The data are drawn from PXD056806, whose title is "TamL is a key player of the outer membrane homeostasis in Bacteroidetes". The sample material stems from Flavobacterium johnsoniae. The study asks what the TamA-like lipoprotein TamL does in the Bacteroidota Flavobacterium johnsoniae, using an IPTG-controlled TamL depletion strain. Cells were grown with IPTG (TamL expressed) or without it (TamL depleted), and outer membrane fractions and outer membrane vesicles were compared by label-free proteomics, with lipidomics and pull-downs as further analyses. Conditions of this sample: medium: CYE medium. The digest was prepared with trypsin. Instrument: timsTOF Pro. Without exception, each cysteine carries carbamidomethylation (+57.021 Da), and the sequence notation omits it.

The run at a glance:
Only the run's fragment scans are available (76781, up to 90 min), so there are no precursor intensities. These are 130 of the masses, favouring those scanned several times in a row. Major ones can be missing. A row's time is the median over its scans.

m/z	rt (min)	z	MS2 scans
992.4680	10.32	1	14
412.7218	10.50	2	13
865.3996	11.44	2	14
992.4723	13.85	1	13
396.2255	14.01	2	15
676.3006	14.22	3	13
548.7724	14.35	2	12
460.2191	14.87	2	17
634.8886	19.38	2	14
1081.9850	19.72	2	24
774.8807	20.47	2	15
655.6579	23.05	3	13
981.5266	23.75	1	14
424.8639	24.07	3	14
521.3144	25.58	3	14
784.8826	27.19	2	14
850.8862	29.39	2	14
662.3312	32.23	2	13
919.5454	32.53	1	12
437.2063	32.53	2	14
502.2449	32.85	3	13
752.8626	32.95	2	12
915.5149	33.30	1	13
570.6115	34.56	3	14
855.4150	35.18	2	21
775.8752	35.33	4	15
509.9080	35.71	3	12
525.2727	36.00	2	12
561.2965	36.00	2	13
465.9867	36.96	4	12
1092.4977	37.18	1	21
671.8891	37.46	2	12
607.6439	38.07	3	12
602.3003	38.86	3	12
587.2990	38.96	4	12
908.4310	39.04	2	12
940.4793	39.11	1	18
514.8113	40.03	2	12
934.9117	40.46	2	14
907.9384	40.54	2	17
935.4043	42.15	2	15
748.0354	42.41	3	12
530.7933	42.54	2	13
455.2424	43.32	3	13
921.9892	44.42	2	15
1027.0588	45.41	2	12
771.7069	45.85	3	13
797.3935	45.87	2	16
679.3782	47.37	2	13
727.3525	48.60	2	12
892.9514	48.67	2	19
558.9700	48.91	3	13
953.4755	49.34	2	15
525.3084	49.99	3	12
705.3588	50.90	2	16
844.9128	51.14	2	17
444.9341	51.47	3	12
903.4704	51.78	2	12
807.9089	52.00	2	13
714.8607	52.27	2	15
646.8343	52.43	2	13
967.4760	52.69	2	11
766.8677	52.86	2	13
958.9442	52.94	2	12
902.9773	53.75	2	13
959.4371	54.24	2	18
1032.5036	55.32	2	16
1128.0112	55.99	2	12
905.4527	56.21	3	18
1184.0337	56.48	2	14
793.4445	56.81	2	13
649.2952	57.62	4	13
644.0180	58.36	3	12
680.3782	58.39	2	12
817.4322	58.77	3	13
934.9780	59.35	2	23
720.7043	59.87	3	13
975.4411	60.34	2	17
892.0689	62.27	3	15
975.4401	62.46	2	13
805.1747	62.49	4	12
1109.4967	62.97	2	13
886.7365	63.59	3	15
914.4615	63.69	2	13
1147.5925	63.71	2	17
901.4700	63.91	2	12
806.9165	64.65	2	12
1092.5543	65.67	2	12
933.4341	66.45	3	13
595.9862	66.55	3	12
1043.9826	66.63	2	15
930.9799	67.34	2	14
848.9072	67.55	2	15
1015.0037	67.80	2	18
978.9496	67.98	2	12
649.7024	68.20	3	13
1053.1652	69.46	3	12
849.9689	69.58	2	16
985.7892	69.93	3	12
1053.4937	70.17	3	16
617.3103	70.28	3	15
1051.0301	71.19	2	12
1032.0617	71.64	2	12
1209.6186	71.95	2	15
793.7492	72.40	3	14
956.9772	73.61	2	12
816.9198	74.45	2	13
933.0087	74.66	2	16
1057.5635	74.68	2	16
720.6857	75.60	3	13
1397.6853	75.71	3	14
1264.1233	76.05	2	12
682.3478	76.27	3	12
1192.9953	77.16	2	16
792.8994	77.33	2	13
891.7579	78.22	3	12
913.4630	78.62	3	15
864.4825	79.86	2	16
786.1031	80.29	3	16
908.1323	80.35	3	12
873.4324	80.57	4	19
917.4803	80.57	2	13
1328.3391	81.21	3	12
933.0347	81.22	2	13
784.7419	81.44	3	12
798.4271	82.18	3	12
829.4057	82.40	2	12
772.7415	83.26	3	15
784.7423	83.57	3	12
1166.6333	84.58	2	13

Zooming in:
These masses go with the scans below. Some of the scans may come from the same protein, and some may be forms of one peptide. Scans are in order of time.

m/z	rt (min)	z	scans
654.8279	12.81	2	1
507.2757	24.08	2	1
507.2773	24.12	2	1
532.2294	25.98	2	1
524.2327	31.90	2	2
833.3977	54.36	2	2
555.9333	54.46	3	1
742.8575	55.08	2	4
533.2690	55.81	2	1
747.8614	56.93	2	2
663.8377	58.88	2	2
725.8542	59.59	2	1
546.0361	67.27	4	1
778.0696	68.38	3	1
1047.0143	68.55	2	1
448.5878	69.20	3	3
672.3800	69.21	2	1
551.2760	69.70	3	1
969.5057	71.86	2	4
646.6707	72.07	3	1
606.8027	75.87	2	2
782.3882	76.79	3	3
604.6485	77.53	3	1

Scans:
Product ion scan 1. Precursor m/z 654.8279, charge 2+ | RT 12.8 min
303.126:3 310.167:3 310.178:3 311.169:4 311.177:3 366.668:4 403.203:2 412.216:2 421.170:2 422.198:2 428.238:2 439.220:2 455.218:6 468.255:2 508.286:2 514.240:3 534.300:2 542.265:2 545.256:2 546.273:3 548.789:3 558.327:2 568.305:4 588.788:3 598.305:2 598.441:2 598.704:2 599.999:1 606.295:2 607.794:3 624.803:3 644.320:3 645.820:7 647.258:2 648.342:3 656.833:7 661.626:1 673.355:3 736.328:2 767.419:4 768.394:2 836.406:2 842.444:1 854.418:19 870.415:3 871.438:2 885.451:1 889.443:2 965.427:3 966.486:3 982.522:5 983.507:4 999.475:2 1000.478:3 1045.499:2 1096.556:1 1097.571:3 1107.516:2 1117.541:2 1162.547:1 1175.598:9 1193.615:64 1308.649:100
Matched peaks: 310.178 -> y2, 422.198 -> y3-NH3, 439.220 -> y3, 455.218 -> b4, 534.300 -> y4-H2O, 542.265 -> b5, 548.789 -> y9++, 588.788 -> y10-NH3++, 645.820 -> precursor-H2O++, 836.406 -> y7-H2O, 854.418 -> y7, 870.415 -> b8, 982.522 -> y8, 999.475 -> b9, 1096.556 -> y9, 1162.547 -> b10, 1175.598 -> y10-H2O, 1193.615 -> y10, 1308.649 -> precursor
Hits:
* DPNKSNTLEYK (prob. 99%)

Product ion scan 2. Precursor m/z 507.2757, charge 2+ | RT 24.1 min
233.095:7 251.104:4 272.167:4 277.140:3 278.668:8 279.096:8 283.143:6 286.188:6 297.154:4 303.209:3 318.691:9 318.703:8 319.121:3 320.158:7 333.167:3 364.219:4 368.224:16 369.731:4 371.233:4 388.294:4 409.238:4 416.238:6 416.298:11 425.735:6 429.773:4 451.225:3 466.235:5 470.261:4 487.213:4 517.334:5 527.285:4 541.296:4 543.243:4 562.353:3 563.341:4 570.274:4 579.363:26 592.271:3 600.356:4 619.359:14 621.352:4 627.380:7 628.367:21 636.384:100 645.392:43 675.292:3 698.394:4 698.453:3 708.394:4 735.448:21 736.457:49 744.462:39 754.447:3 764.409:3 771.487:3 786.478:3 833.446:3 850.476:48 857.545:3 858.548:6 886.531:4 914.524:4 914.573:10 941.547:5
Matched peaks: 251.104 -> a2, 279.096 -> b2, 286.188 -> y2-NH3, 303.209 -> y2, 318.691 -> y5++, 320.158 -> int VGY, 368.224 -> y6++, 416.298 -> y3, 425.735 -> y7++, 579.363 -> y4, 619.359 -> y5-NH3, 636.384 -> y5, 735.448 -> y6, 833.446 -> y7-NH3, 850.476 -> y7
Hits:
* YDVGYIKR (prob. 99%)

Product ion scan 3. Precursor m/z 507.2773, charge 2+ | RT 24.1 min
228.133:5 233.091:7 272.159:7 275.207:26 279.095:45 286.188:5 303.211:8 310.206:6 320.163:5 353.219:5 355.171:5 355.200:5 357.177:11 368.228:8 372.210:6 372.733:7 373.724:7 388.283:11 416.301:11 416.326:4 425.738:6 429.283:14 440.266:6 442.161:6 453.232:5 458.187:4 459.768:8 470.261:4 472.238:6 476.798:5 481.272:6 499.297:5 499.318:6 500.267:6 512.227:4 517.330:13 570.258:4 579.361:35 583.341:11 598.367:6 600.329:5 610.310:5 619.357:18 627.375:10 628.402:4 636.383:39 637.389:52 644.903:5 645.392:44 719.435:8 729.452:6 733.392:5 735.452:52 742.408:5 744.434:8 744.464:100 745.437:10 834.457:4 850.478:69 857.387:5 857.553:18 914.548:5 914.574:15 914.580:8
The same precursor as scan 2 and at about the same time. Shared peaks include scan 2's y2, y3, y4, y5, y6, y6++, y7 and y7++.
Matched peaks: 279.095 -> b2, 286.188 -> y2-NH3, 303.211 -> y2, 320.163 -> int VGY, 368.228 -> y6++, 416.301 -> y3, 425.738 -> y7++, 579.361 -> y4, 619.357 -> y5-NH3, 636.383 -> y5, 735.452 -> y6, 850.478 -> y7
Hits:
* YDVGYIKR (prob. 99%)

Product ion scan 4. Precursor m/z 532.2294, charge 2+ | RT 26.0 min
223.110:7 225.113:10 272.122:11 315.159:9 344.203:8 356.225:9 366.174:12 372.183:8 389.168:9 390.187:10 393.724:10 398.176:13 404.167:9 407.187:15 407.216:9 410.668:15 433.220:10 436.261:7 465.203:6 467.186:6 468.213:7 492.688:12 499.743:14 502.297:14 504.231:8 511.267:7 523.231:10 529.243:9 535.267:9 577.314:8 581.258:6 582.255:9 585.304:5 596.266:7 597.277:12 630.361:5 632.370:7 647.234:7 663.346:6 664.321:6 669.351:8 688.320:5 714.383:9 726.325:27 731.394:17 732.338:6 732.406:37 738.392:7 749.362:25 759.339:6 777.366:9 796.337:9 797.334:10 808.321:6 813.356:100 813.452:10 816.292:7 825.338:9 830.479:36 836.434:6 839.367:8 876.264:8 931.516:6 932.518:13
Matched peaks: 223.110 -> a2, 398.176 -> y6-H2O++, 407.187 -> y6++, 433.220 -> y3-NH3, 467.186 -> b4, 523.231 -> precursor-H2O++, 597.277 -> y4, 726.325 -> y5, 749.362 -> y6-CH4SO, 796.337 -> y6-NH3, 813.356 -> y6, 825.338 -> b7-CH4SO
Hits:
* SYSEM(ox)QFR (prob. 90%)

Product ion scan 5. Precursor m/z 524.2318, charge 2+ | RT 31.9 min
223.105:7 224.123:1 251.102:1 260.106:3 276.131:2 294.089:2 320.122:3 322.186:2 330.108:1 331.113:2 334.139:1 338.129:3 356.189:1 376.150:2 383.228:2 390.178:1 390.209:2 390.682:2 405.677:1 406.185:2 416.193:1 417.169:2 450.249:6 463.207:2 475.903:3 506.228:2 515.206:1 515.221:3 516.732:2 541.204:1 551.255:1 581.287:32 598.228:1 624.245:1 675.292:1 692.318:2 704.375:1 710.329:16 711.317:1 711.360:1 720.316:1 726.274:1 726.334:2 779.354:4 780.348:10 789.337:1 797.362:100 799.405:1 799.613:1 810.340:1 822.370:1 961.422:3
Compared with scan 4, the neutral mass is about 16.00 Da lighter. Moved by the same mass: scan 4's y4 to 581.287, y5 to 710.329, y6 to 797.362.
Matched peaks: 223.105 -> a2, 251.102 -> b2, 260.106 -> int MQ, 320.122 -> b3-H2O, 322.186 -> y2, 338.129 -> b3, 390.178 -> y6-H2O++, 450.249 -> y3, 515.221 -> precursor-H2O++, 581.287 -> y4, 598.228 -> b5, 692.318 -> y5-H2O, 710.329 -> y5, 726.274 -> b6, 779.354 -> y6-H2O, 780.348 -> y6-NH3, 797.362 -> y6
Hits:
* SYSEMQFR (prob. 99%)

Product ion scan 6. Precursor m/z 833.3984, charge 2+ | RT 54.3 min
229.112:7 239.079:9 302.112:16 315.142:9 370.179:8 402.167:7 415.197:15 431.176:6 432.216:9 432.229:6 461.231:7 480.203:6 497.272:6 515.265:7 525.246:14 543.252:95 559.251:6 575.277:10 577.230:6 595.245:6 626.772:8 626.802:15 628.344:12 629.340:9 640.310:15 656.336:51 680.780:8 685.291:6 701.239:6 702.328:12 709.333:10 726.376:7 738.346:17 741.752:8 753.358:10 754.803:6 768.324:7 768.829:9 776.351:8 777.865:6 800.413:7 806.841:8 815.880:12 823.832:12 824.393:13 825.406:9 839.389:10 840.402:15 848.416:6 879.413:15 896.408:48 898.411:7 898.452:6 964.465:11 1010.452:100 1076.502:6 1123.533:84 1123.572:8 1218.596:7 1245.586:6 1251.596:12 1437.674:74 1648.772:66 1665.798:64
Matched peaks: 302.112 -> int DW, 315.142 -> int WQ, 415.197 -> b3, 461.231 -> y4, 525.246 -> b4-H2O, 543.252 -> b4, 575.277 -> y5, 628.344 -> a5, 656.336 -> b5, 738.346 -> y6, 753.358 -> b6-NH3, 824.393 -> precursor-H2O++, 839.389 -> y7, 896.408 -> y8, 1010.452 -> y9, 1123.533 -> y10, 1251.596 -> y11, 1437.674 -> y12
Hits:
* IDWQLNGTYNGEQK (prob. 99%)

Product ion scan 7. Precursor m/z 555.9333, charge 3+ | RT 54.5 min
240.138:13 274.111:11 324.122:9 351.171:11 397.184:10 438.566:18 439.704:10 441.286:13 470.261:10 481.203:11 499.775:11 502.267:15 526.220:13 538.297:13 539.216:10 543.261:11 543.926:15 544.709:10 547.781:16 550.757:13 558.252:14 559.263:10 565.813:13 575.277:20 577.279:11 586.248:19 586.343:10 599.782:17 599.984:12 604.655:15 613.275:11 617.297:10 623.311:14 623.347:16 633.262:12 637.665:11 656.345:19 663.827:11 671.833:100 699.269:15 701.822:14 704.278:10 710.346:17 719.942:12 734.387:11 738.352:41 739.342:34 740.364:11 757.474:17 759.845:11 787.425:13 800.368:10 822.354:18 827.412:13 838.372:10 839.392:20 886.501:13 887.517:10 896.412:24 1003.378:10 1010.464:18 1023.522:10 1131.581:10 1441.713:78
The same neutral mass as scan 6, at another charge and at about the same time. The peaks in common include scan 6's b4, b5, y5, y6, y7, y8 and y9.
Matched peaks: 397.184 -> b3-H2O, 439.704 -> y8-H2O++, 543.261 -> b4, 558.252 -> y5-NH3, 575.277 -> y5, 617.297 -> y11-H2O++, 656.345 -> b5, 710.346 -> y12-H2O++, 738.352 -> y6, 822.354 -> y7-NH3, 827.412 -> b7, 839.392 -> y7, 896.412 -> y8, 1010.464 -> y9
Hits:
* IDWQLNGTYNGEQK (prob. 90%)

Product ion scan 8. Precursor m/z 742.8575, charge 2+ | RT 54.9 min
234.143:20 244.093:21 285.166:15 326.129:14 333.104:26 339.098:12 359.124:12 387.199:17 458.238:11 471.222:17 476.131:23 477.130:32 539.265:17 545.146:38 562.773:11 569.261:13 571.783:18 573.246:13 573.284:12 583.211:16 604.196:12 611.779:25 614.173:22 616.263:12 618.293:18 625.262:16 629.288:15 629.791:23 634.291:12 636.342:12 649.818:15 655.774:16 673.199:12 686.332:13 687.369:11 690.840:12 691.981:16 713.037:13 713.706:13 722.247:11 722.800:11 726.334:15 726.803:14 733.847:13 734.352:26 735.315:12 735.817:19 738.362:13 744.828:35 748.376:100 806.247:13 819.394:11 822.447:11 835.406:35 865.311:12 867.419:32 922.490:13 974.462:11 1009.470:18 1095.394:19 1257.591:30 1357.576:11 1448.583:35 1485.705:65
Matched peaks: 234.143 -> y2, 326.129 -> b3-NH3, 471.222 -> b4, 562.773 -> y10-H2O++, 571.783 -> y10++, 618.293 -> b5, 629.288 -> y11++, 629.791 -> y11++ iso1, 733.847 -> precursor-H2O++, 734.352 -> precursor-NH3++, 867.419 -> y8, 1257.591 -> y11
Hits:
* NLDQFSM(ox)NTALSK (prob. 90%)

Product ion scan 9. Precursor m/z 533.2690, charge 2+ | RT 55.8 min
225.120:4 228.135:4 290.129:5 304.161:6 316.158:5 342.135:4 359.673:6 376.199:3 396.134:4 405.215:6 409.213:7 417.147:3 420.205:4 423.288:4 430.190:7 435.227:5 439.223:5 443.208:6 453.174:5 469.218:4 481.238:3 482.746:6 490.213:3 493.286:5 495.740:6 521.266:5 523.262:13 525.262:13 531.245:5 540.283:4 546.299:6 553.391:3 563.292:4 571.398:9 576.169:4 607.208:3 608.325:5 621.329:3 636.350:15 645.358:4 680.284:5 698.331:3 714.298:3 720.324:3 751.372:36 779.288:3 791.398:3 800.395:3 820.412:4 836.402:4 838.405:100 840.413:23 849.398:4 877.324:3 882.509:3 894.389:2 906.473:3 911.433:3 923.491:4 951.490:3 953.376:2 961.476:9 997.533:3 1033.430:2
Matched peaks: 228.135 -> b2, 376.199 -> y3, 430.190 -> b4, 523.262 -> y4, 525.262 -> b5-H2O, 636.350 -> y5, 751.372 -> y6, 838.405 -> y7, 951.490 -> y8
Hits:
* NISDIFNSR (prob. 99%)

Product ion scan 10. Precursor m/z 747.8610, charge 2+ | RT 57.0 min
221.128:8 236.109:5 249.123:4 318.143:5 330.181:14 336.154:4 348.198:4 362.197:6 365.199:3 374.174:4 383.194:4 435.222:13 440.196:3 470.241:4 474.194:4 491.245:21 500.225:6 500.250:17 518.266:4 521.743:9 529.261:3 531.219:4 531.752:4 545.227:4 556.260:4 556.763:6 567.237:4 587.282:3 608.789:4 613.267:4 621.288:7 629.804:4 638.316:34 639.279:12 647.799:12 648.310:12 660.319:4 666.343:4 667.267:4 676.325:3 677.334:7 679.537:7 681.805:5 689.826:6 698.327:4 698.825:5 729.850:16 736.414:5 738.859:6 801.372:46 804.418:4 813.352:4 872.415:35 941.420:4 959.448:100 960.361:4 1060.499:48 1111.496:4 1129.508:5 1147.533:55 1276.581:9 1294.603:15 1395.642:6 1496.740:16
Matched peaks: 221.128 -> int TF-CO, 249.123 -> int TF, 318.143 -> int TFS-H2O, 330.181 -> b3-H2O, 336.154 -> int TFS, 348.198 -> b3, 362.197 -> y3, 435.222 -> b4, 491.245 -> y4, 518.266 -> b5-H2O, 521.743 -> y9-H2O++, 621.288 -> y5-NH3, 638.316 -> y5, 639.279 -> y11-NH3++, 647.799 -> y11++, 676.325 -> b7-H2O, 698.327 -> y12++, 698.825 -> y12++ iso1, 738.859 -> precursor-H2O++, 801.372 -> y6, 872.415 -> y7, 941.420 -> y8-H2O, 959.448 -> y8, 1060.499 -> y9, 1129.508 -> y10-H2O, 1147.533 -> y10, 1276.581 -> y11-H2O, 1294.603 -> y11, 1395.642 -> y12
Hits:
* VTFSTSAYFENTK (prob. 99%)

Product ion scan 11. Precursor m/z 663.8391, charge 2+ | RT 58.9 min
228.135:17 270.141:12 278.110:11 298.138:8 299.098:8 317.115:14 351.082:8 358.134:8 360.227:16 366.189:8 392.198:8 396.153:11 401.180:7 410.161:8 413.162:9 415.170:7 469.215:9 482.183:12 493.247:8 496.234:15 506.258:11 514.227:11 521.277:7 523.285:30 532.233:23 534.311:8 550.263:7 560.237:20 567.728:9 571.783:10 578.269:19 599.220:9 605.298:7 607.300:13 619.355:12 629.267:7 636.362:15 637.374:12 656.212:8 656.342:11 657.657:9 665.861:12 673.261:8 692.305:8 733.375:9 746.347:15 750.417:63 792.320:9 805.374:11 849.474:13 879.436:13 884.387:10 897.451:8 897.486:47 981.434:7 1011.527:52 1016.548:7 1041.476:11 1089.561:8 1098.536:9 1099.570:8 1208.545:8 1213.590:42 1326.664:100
Matched peaks: 298.138 -> b3-H2O, 360.227 -> y3, 413.162 -> b4-NH3, 523.285 -> y4, 560.237 -> b5-NH3, 607.300 -> y10++, 619.355 -> y5-NH3, 636.362 -> y5, 750.417 -> y6, 897.486 -> y7, 1011.527 -> y8, 1213.590 -> y10
Hits:
* LN(deam)SNFNLYNVK (prob. 80%)
* other (prob. 20%)

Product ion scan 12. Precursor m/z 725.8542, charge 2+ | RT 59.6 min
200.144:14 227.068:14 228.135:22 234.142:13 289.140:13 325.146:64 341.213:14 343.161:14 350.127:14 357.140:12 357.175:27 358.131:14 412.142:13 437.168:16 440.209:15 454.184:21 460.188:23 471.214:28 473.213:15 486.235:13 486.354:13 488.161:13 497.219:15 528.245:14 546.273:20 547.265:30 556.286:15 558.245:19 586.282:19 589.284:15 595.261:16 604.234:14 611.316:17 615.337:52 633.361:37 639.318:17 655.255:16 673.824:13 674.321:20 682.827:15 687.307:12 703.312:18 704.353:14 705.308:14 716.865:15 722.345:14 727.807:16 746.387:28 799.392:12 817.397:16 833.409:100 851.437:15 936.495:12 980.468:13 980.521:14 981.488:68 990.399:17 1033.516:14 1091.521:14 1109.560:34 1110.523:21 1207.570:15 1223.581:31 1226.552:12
Relative to scan 8, this peptide measures about 34.01 Da lighter. The peaks in common include that scan's b4 and y2. Shifted by that mass: that scan's y8 to 833.409, y11 to 1223.581.
Matched peaks: 228.135 -> b2, 234.142 -> y2, 325.146 -> b3-H2O, 343.161 -> b3, 357.175 -> int LDQ, 454.184 -> b4-NH3, 471.214 -> b4, 546.273 -> y10-NH3++, 615.337 -> y6, 687.307 -> b6-H2O, 705.308 -> b6, 746.387 -> y7, 833.409 -> y8, 980.468 -> y9, 1091.521 -> y10-NH3, 1223.581 -> y11
Hits:
* NLDQFSMNT(-h2o)ALSK (prob. 75%)
* NLDQFSMNTALS(-h2o)K (prob. 10%)
* other (prob. 15%)
Localization is not certain.

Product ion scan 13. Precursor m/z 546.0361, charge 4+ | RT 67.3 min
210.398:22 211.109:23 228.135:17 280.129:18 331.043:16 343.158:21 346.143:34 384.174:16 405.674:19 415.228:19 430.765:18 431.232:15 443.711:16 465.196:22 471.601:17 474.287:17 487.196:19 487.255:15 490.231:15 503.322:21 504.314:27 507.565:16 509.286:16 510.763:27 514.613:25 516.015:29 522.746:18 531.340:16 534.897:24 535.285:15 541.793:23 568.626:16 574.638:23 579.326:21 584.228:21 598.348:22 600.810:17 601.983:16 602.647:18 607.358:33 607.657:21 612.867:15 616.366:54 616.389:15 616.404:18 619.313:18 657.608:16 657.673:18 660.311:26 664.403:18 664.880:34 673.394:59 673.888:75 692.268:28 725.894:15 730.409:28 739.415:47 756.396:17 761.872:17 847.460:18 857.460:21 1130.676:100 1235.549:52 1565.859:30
Matched peaks: 211.109 -> b2-NH3, 228.135 -> b2, 343.158 -> b3, 503.322 -> y4, 607.358 -> y11-H2O++, 616.366 -> y11++, 616.404 -> y5, 664.880 -> y12-NH3++, 673.394 -> y12++, 730.409 -> y13-NH3++, 847.460 -> y15-NH3++, 1130.676 -> y10, 1235.549 -> b11
Hits:
* NLDQFSMNTALSKDILKDK (prob. 90%)

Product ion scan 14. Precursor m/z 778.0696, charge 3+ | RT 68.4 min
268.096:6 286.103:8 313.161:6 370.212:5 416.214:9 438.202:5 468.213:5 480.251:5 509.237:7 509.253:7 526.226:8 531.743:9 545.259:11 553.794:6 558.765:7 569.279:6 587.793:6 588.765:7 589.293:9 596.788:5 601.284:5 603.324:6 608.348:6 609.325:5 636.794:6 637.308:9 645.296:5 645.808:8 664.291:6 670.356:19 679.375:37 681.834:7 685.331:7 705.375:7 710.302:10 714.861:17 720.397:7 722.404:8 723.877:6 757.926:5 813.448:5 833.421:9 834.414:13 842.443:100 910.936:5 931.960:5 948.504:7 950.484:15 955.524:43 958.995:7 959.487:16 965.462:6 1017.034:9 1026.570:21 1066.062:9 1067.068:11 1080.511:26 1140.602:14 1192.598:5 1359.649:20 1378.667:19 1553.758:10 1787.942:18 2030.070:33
Matched peaks: 286.103 -> b3-NH3, 416.214 -> b4, 531.743 -> b9-NH3++, 545.259 -> b5, 587.793 -> b10-H2O++, 596.788 -> b10++, 608.348 -> y5, 645.296 -> b11-NH3++, 679.375 -> y6, 842.443 -> y7, 950.484 -> y16-NH3++, 955.524 -> y8, 958.995 -> y16++, 965.462 -> b8, 1026.570 -> y9, 1066.062 -> y18++, 1140.602 -> y10, 1192.598 -> b10, 1359.649 -> b12-H2O, 1787.942 -> y15, 2030.070 -> y17
Hits:
* SNTLEYKENINALYAQYGLK (prob. 99%)

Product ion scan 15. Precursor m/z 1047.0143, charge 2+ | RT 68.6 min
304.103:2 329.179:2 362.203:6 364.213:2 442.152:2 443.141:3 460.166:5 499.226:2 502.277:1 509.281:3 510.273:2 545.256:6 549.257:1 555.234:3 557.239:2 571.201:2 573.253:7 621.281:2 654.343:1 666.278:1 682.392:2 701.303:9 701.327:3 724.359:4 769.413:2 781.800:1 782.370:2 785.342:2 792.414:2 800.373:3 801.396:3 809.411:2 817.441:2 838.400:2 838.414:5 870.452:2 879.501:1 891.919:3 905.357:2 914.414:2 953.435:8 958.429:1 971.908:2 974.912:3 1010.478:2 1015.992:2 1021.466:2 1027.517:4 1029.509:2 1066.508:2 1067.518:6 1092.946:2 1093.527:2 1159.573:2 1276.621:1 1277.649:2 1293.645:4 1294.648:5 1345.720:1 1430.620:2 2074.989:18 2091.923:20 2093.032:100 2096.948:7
Matched peaks: 329.179 -> int TNI, 362.203 -> y3, 442.152 -> b4-H2O, 443.141 -> b4-NH3, 460.166 -> b4, 509.281 -> y4, 545.256 -> a5, 555.234 -> b5-H2O, 573.253 -> b5, 701.303 -> b6, 724.359 -> y6, 782.370 -> b7-H2O, 800.373 -> b7, 817.441 -> y14++, 838.400 -> y7, 914.414 -> b8, 953.435 -> y8, 1010.478 -> b9-NH3, 1027.517 -> b9, 1066.508 -> y9, 1276.621 -> y11-NH3, 1293.645 -> y11, 1294.648 -> y11 iso1
Hits:
* EDTNIQVNLLDNSQFNTK (prob. 99%)

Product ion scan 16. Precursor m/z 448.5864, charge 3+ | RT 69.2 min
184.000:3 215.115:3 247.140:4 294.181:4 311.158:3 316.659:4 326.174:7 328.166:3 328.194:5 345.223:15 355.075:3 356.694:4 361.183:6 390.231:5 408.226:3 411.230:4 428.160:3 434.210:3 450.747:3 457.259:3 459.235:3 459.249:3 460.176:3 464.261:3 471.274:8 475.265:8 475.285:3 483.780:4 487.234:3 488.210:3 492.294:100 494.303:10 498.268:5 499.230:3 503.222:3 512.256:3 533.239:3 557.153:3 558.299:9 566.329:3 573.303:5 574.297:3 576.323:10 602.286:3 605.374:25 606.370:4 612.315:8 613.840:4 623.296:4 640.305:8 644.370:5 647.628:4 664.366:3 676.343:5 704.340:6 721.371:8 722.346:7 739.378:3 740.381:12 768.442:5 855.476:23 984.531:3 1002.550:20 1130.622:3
Matched peaks: 328.194 -> y3-NH3, 345.223 -> y3, 361.183 -> b6-H2O++, 471.274 -> b4-H2O, 475.265 -> y4-NH3, 492.294 -> y4, 558.299 -> b5-H2O, 576.323 -> b5, 605.374 -> y5, 613.840 -> y10-H2O++, 721.371 -> b6-H2O, 722.346 -> b6-NH3, 739.378 -> b6, 768.442 -> y6, 855.476 -> y7, 984.531 -> y8-H2O, 1002.550 -> y8, 1130.622 -> y9
Hits:
* VNKFSYLFGLR (prob. 99%)

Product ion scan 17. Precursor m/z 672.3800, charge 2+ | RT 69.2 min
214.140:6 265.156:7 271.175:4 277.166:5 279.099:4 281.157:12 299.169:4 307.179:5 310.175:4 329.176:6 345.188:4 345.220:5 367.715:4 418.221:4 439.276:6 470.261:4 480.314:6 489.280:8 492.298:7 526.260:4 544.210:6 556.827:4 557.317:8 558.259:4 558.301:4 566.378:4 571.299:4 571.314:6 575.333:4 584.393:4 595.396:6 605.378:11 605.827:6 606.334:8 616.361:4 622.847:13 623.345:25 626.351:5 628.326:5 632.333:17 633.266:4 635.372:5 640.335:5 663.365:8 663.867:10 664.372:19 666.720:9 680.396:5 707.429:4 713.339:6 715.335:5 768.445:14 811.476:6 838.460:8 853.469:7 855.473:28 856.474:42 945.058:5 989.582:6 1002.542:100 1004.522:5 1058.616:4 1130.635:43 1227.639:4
Same neutral mass as scan 16, in a different charge state and at about the same time. The peaks in common include scan 16's y3, y4, y5, y6, y7, y8 and y9.
Matched peaks: 271.175 -> y2-NH3, 345.220 -> y3, 418.221 -> b7-NH3++, 489.280 -> b4, 492.298 -> y4, 557.317 -> y9-NH3++, 558.301 -> b5-H2O, 605.378 -> y5, 622.847 -> y10++, 663.365 -> precursor-H2O++, 663.867 -> precursor-NH3++, 768.445 -> y6, 838.460 -> y7-NH3, 855.473 -> y7, 1002.542 -> y8, 1130.635 -> y9, 1227.639 -> y10-NH3
Hits:
* VNKFSYLFGLR (prob. 99%)

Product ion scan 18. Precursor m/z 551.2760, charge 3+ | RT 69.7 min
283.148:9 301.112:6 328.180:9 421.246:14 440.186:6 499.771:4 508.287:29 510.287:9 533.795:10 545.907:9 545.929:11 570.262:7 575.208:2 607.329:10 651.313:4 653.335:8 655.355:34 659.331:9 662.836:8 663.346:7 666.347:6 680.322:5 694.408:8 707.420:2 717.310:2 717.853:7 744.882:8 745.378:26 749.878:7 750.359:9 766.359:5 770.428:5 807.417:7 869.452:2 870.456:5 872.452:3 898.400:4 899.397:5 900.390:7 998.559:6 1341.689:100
Matched peaks: 283.148 -> a2, 328.180 -> y5++, 440.186 -> b3, 508.287 -> y4, 655.355 -> y5, 662.836 -> y11-NH3++, 744.882 -> y12++, 869.452 -> y7, 898.400 -> b7, 1341.689 -> y11
Hits:
* YFENTKDVFSFVR (prob. 99%)

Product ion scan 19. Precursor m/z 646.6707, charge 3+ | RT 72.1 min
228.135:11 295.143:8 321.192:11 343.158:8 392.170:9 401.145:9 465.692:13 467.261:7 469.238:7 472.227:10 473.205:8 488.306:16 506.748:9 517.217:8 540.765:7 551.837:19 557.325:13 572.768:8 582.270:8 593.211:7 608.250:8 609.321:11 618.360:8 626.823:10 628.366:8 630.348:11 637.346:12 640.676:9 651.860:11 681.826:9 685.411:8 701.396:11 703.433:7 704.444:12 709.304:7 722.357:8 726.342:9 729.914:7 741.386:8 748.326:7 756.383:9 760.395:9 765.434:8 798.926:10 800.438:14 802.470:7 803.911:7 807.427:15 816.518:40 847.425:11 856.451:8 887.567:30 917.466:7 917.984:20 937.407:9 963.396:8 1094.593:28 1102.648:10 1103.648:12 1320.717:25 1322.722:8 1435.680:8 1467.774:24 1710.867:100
Relative to scan 13, this peptide measures about 243.13 Da lighter. Shared peaks include that scan's b2 and b3. Shifted by that mass: scan 13's y10 to 887.567 (y8 here).
Matched peaks: 228.135 -> b2, 343.158 -> b3, 488.306 -> y4, 640.676 -> precursor-H2O+++, 651.860 -> y12-H2O++, 685.411 -> y6-H2O, 703.433 -> y6, 816.518 -> y7, 847.425 -> y15-NH3++, 887.567 -> y8, 1102.648 -> y10, 1103.648 -> y10 iso1, 1320.717 -> y12, 1467.774 -> y13, 1710.867 -> y15
Hits:
* NLDQFSMNTALSKDILK (prob. 99%)

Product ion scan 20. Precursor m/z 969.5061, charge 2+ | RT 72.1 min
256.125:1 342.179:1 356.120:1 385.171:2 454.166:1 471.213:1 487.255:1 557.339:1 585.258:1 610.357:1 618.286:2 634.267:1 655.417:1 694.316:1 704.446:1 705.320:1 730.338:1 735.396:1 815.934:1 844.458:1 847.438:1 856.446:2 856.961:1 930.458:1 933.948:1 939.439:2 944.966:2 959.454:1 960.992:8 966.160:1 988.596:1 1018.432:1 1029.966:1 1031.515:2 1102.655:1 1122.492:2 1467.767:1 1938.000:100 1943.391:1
Matched peaks: 471.213 -> b4, 618.286 -> b5, 705.320 -> b6, 847.438 -> y15-NH3++, 960.992 -> precursor-NH3++, 988.596 -> y9, 1102.655 -> y10, 1122.492 -> b10, 1467.767 -> y13, 1938.000 -> precursor
Hits:
* NLDQFSMNTALSKDILK (prob. 90%)

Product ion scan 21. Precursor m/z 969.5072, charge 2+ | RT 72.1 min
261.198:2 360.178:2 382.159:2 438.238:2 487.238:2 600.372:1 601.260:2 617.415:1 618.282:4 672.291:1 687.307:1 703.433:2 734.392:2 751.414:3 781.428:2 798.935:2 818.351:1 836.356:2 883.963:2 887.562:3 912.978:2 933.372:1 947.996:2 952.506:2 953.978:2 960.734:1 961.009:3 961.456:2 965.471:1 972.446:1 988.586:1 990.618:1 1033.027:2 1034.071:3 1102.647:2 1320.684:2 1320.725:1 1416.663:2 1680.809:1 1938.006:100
The same precursor as scan 20 and at about the same time. The peaks in common include scan 20's b5, y9 and y10.
Matched peaks: 601.260 -> b5-NH3, 618.282 -> b5, 687.307 -> b6-H2O, 703.433 -> y6, 734.392 -> y13++, 818.351 -> b7-H2O, 836.356 -> b7, 887.562 -> y8, 933.372 -> b8-NH3, 961.009 -> precursor-NH3++, 988.586 -> y9, 1102.647 -> y10, 1320.725 -> y12
Hits:
* NLDQFSMNTALSKDILK (prob. 90%)

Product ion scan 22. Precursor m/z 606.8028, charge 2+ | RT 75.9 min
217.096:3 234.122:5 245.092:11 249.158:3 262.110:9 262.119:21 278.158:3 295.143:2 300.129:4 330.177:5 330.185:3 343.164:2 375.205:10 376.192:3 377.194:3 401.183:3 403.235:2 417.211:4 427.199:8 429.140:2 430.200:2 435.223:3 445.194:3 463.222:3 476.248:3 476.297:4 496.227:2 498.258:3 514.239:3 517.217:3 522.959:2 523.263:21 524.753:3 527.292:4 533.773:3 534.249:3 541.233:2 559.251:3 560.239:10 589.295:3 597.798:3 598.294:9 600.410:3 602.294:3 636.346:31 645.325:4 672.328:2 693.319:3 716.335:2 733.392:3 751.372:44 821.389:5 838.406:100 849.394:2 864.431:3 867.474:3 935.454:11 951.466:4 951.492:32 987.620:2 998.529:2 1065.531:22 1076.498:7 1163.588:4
Compared with scan 9, the neutral mass is about 147.07 Da heavier. Recurring here: that scan's y3, y4, y5, y6, y7 and y8. Shifted by that mass: that scan's b2 to 375.205 (b3 here).
Matched peaks: 234.122 -> a2, 245.092 -> b2-NH3, 262.119 -> b2, 375.205 -> b3, 376.192 -> y3, 463.222 -> int SDIF, 476.248 -> y8++, 523.263 -> y4, 524.753 -> y9-NH3++, 559.251 -> b5-H2O, 560.239 -> b5-NH3, 597.798 -> precursor-H2O++, 598.294 -> precursor-NH3++, 636.346 -> y5, 672.328 -> b6-H2O, 751.372 -> y6, 821.389 -> y7-NH3, 838.406 -> y7, 951.466 -> b8, 951.492 -> y8, 1065.531 -> y9
Hits:
* FNISDIFNSR (prob. 99%)

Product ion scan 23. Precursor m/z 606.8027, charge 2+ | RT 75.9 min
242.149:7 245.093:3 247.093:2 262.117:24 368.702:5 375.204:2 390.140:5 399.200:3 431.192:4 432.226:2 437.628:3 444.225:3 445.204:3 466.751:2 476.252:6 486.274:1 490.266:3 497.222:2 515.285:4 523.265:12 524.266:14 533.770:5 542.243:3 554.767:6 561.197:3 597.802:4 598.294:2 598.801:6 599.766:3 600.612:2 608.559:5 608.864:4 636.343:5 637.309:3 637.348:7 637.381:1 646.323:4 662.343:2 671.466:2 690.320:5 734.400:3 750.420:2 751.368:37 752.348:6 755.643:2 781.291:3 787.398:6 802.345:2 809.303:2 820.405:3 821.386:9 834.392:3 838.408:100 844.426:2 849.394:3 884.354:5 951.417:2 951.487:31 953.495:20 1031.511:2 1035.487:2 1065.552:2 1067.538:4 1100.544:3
The same precursor as scan 22 and at about the same time. Shared peaks include scan 22's b3, y4, y5, y6, y7, y8, y8++ and y9.
Matched peaks: 245.093 -> b2-NH3, 262.117 -> b2, 375.204 -> b3, 444.225 -> b4-H2O, 445.204 -> b4-NH3, 476.252 -> y8++, 523.265 -> y4, 524.266 -> y9-H2O++, 597.802 -> precursor-H2O++, 598.294 -> precursor-NH3++, 636.343 -> y5, 751.368 -> y6, 820.405 -> y7-H2O, 821.386 -> y7-NH3, 838.408 -> y7, 951.487 -> y8, 1065.552 -> y9
Hits:
* FNISDIFNSR (prob. 99%)

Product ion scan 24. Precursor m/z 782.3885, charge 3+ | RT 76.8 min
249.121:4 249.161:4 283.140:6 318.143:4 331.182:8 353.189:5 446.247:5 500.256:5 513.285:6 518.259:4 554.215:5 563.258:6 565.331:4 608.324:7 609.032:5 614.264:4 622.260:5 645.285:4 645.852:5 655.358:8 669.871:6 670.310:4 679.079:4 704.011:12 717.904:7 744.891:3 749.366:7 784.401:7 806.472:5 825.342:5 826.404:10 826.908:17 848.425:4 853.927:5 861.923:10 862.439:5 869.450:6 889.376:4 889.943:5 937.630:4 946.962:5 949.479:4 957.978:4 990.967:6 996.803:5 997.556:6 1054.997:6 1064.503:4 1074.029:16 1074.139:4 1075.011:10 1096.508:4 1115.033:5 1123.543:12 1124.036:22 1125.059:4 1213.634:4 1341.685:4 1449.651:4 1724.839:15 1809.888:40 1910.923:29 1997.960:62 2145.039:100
Relative to scan 18, the neutral mass is about 693.34 Da heavier. The peaks in common include that scan's y5, y7, y11 and y12++.
Matched peaks: 518.259 -> b5-H2O, 655.358 -> y5, 744.891 -> y12++, 749.366 -> y19+++, 826.404 -> y13++, 826.908 -> y13++ iso1, 861.923 -> y14++, 869.450 -> y7, 946.962 -> y16-H2O++, 990.967 -> y17-NH3++, 997.556 -> y8, 1064.503 -> y18-NH3++, 1115.033 -> y19-NH3++, 1123.543 -> y19++, 1124.036 -> y19++ iso1, 1341.685 -> y11, 1809.888 -> y15, 1910.923 -> y16, 1997.960 -> y17, 2145.039 -> y18
Hits:
* VTFSTSAYFENTKDVFSFVR (prob. 99%)

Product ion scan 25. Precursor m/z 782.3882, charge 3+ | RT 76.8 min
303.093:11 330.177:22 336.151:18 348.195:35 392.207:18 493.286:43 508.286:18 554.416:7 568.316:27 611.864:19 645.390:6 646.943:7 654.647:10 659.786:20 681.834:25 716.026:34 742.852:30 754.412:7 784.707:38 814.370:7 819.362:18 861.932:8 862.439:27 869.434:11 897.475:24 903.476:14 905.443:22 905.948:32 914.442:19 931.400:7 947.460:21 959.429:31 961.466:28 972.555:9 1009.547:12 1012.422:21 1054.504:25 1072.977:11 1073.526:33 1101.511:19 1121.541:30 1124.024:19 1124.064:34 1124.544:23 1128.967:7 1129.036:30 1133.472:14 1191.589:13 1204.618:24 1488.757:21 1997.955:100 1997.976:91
Relative to scan 10, the neutral mass is about 850.44 Da heavier. Recurring here: scan 10's b3. Moved by the same mass: that scan's y5 to 1488.757 (y12 here), y10 to 1997.955 (y17 here).
Matched peaks: 330.177 -> b3-H2O, 348.195 -> b3, 508.286 -> y4, 754.412 -> y6, 861.932 -> y14++, 905.443 -> y15++, 905.948 -> y15++ iso1, 947.460 -> y16-NH3++, 1488.757 -> y12, 1997.955 -> y17
Hits:
* VTFSTSAYFENTKDVFSFVR (prob. 90%)

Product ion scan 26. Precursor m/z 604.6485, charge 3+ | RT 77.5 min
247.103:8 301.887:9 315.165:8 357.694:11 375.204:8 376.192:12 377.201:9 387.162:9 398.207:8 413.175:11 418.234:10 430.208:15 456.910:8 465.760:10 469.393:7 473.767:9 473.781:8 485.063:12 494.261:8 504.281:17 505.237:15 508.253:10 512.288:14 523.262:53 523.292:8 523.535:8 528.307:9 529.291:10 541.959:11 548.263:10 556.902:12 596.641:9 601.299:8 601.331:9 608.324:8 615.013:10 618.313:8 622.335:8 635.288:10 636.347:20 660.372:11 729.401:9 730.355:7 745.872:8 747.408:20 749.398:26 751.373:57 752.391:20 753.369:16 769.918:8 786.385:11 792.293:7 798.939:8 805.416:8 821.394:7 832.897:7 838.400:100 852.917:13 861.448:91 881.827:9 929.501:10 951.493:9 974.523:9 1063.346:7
Compared with scan 22, the neutral mass is about 599.33 Da heavier. Recurring here: scan 22's y3, y4, y5, y6, y7 and y8. Shifted by that mass: scan 22's b2 to 861.448 (b8 here), b3 to 974.523 (b9 here).
Matched peaks: 315.165 -> b3, 375.204 -> int FNI, 376.192 -> y3, 398.207 -> b4-H2O, 523.262 -> y4, 529.291 -> b5, 636.347 -> y5, 729.401 -> b7-H2O, 747.408 -> b7, 749.398 -> y13++, 751.373 -> y6, 821.394 -> y7-NH3, 838.400 -> y7, 861.448 -> b8, 951.493 -> y8, 974.523 -> b9
Hits:
* DKATIAFNISDIFNSR (prob. 99%)

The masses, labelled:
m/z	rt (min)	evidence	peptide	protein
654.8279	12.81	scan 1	DPNKSNTLEYK	TonB-dependent receptor (A5FAJ0)
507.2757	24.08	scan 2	YDVGYIKR	TonB-dependent receptor (A5FAJ0)
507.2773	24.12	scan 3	YDVGYIKR	TonB-dependent receptor (A5FAJ0)
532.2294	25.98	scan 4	SYSEM(ox)QFR	TonB-dependent receptor (A5FAJ0)
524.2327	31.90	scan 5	SYSEMQFR	TonB-dependent receptor (A5FAJ0)
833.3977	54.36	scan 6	IDWQLNGTYNGEQK	TonB-dependent receptor (A5FAJ0)
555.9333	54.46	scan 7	IDWQLNGTYNGEQK	TonB-dependent receptor (A5FAJ0)
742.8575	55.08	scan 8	NLDQFSM(ox)NTALSK	TonB-dependent receptor (A5FAJ0)
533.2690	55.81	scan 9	NISDIFNSR	TonB-dependent receptor (A5FAJ0)
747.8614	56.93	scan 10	VTFSTSAYFENTK	TonB-dependent receptor (A5FAJ0)
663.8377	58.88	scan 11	LN(deam)SNFNLYNVK (uncertain)	TonB-dependent receptor (A5FAJ0), if the peptide is right
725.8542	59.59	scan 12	NLDQFSMNT(-h2o)ALSK (site uncertain)	TonB-dependent receptor (A5FAJ0)
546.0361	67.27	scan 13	NLDQFSMNTALSKDILKDK	TonB-dependent receptor (A5FAJ0)
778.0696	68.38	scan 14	SNTLEYKENINALYAQYGLK	TonB-dependent receptor (A5FAJ0)
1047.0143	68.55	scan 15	EDTNIQVNLLDNSQFNTK	TonB-dependent receptor (A5FAJ0)
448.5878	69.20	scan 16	VNKFSYLFGLR	TonB-dependent receptor (A5FAJ0)
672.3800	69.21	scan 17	VNKFSYLFGLR	TonB-dependent receptor (A5FAJ0)
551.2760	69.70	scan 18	YFENTKDVFSFVR	TonB-dependent receptor (A5FAJ0)
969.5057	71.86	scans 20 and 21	NLDQFSMNTALSKDILK	TonB-dependent receptor (A5FAJ0)
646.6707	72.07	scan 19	NLDQFSMNTALSKDILK	TonB-dependent receptor (A5FAJ0)
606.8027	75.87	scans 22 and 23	FNISDIFNSR	TonB-dependent receptor (A5FAJ0)
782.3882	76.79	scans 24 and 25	VTFSTSAYFENTKDVFSFVR	TonB-dependent receptor (A5FAJ0)
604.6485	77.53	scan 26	DKATIAFNISDIFNSR	TonB-dependent receptor (A5FAJ0)

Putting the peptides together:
- Scans 1, 2, 3, 4, 5, 6, 7, 8, 9, 10, 12, 13, 14, 15, 16, 17, 18, 19, 20, 21, 22, 23, 24, 25 and 26: 16 peptides of TonB-dependent receptor (Fjoh_4785, A5FAJ0). These scans cover residues 467-501, 503-520, 584-591, 595-614, 706-719, 725-757 and 776-783 of its 822 residues. Scan 11 may belong here too.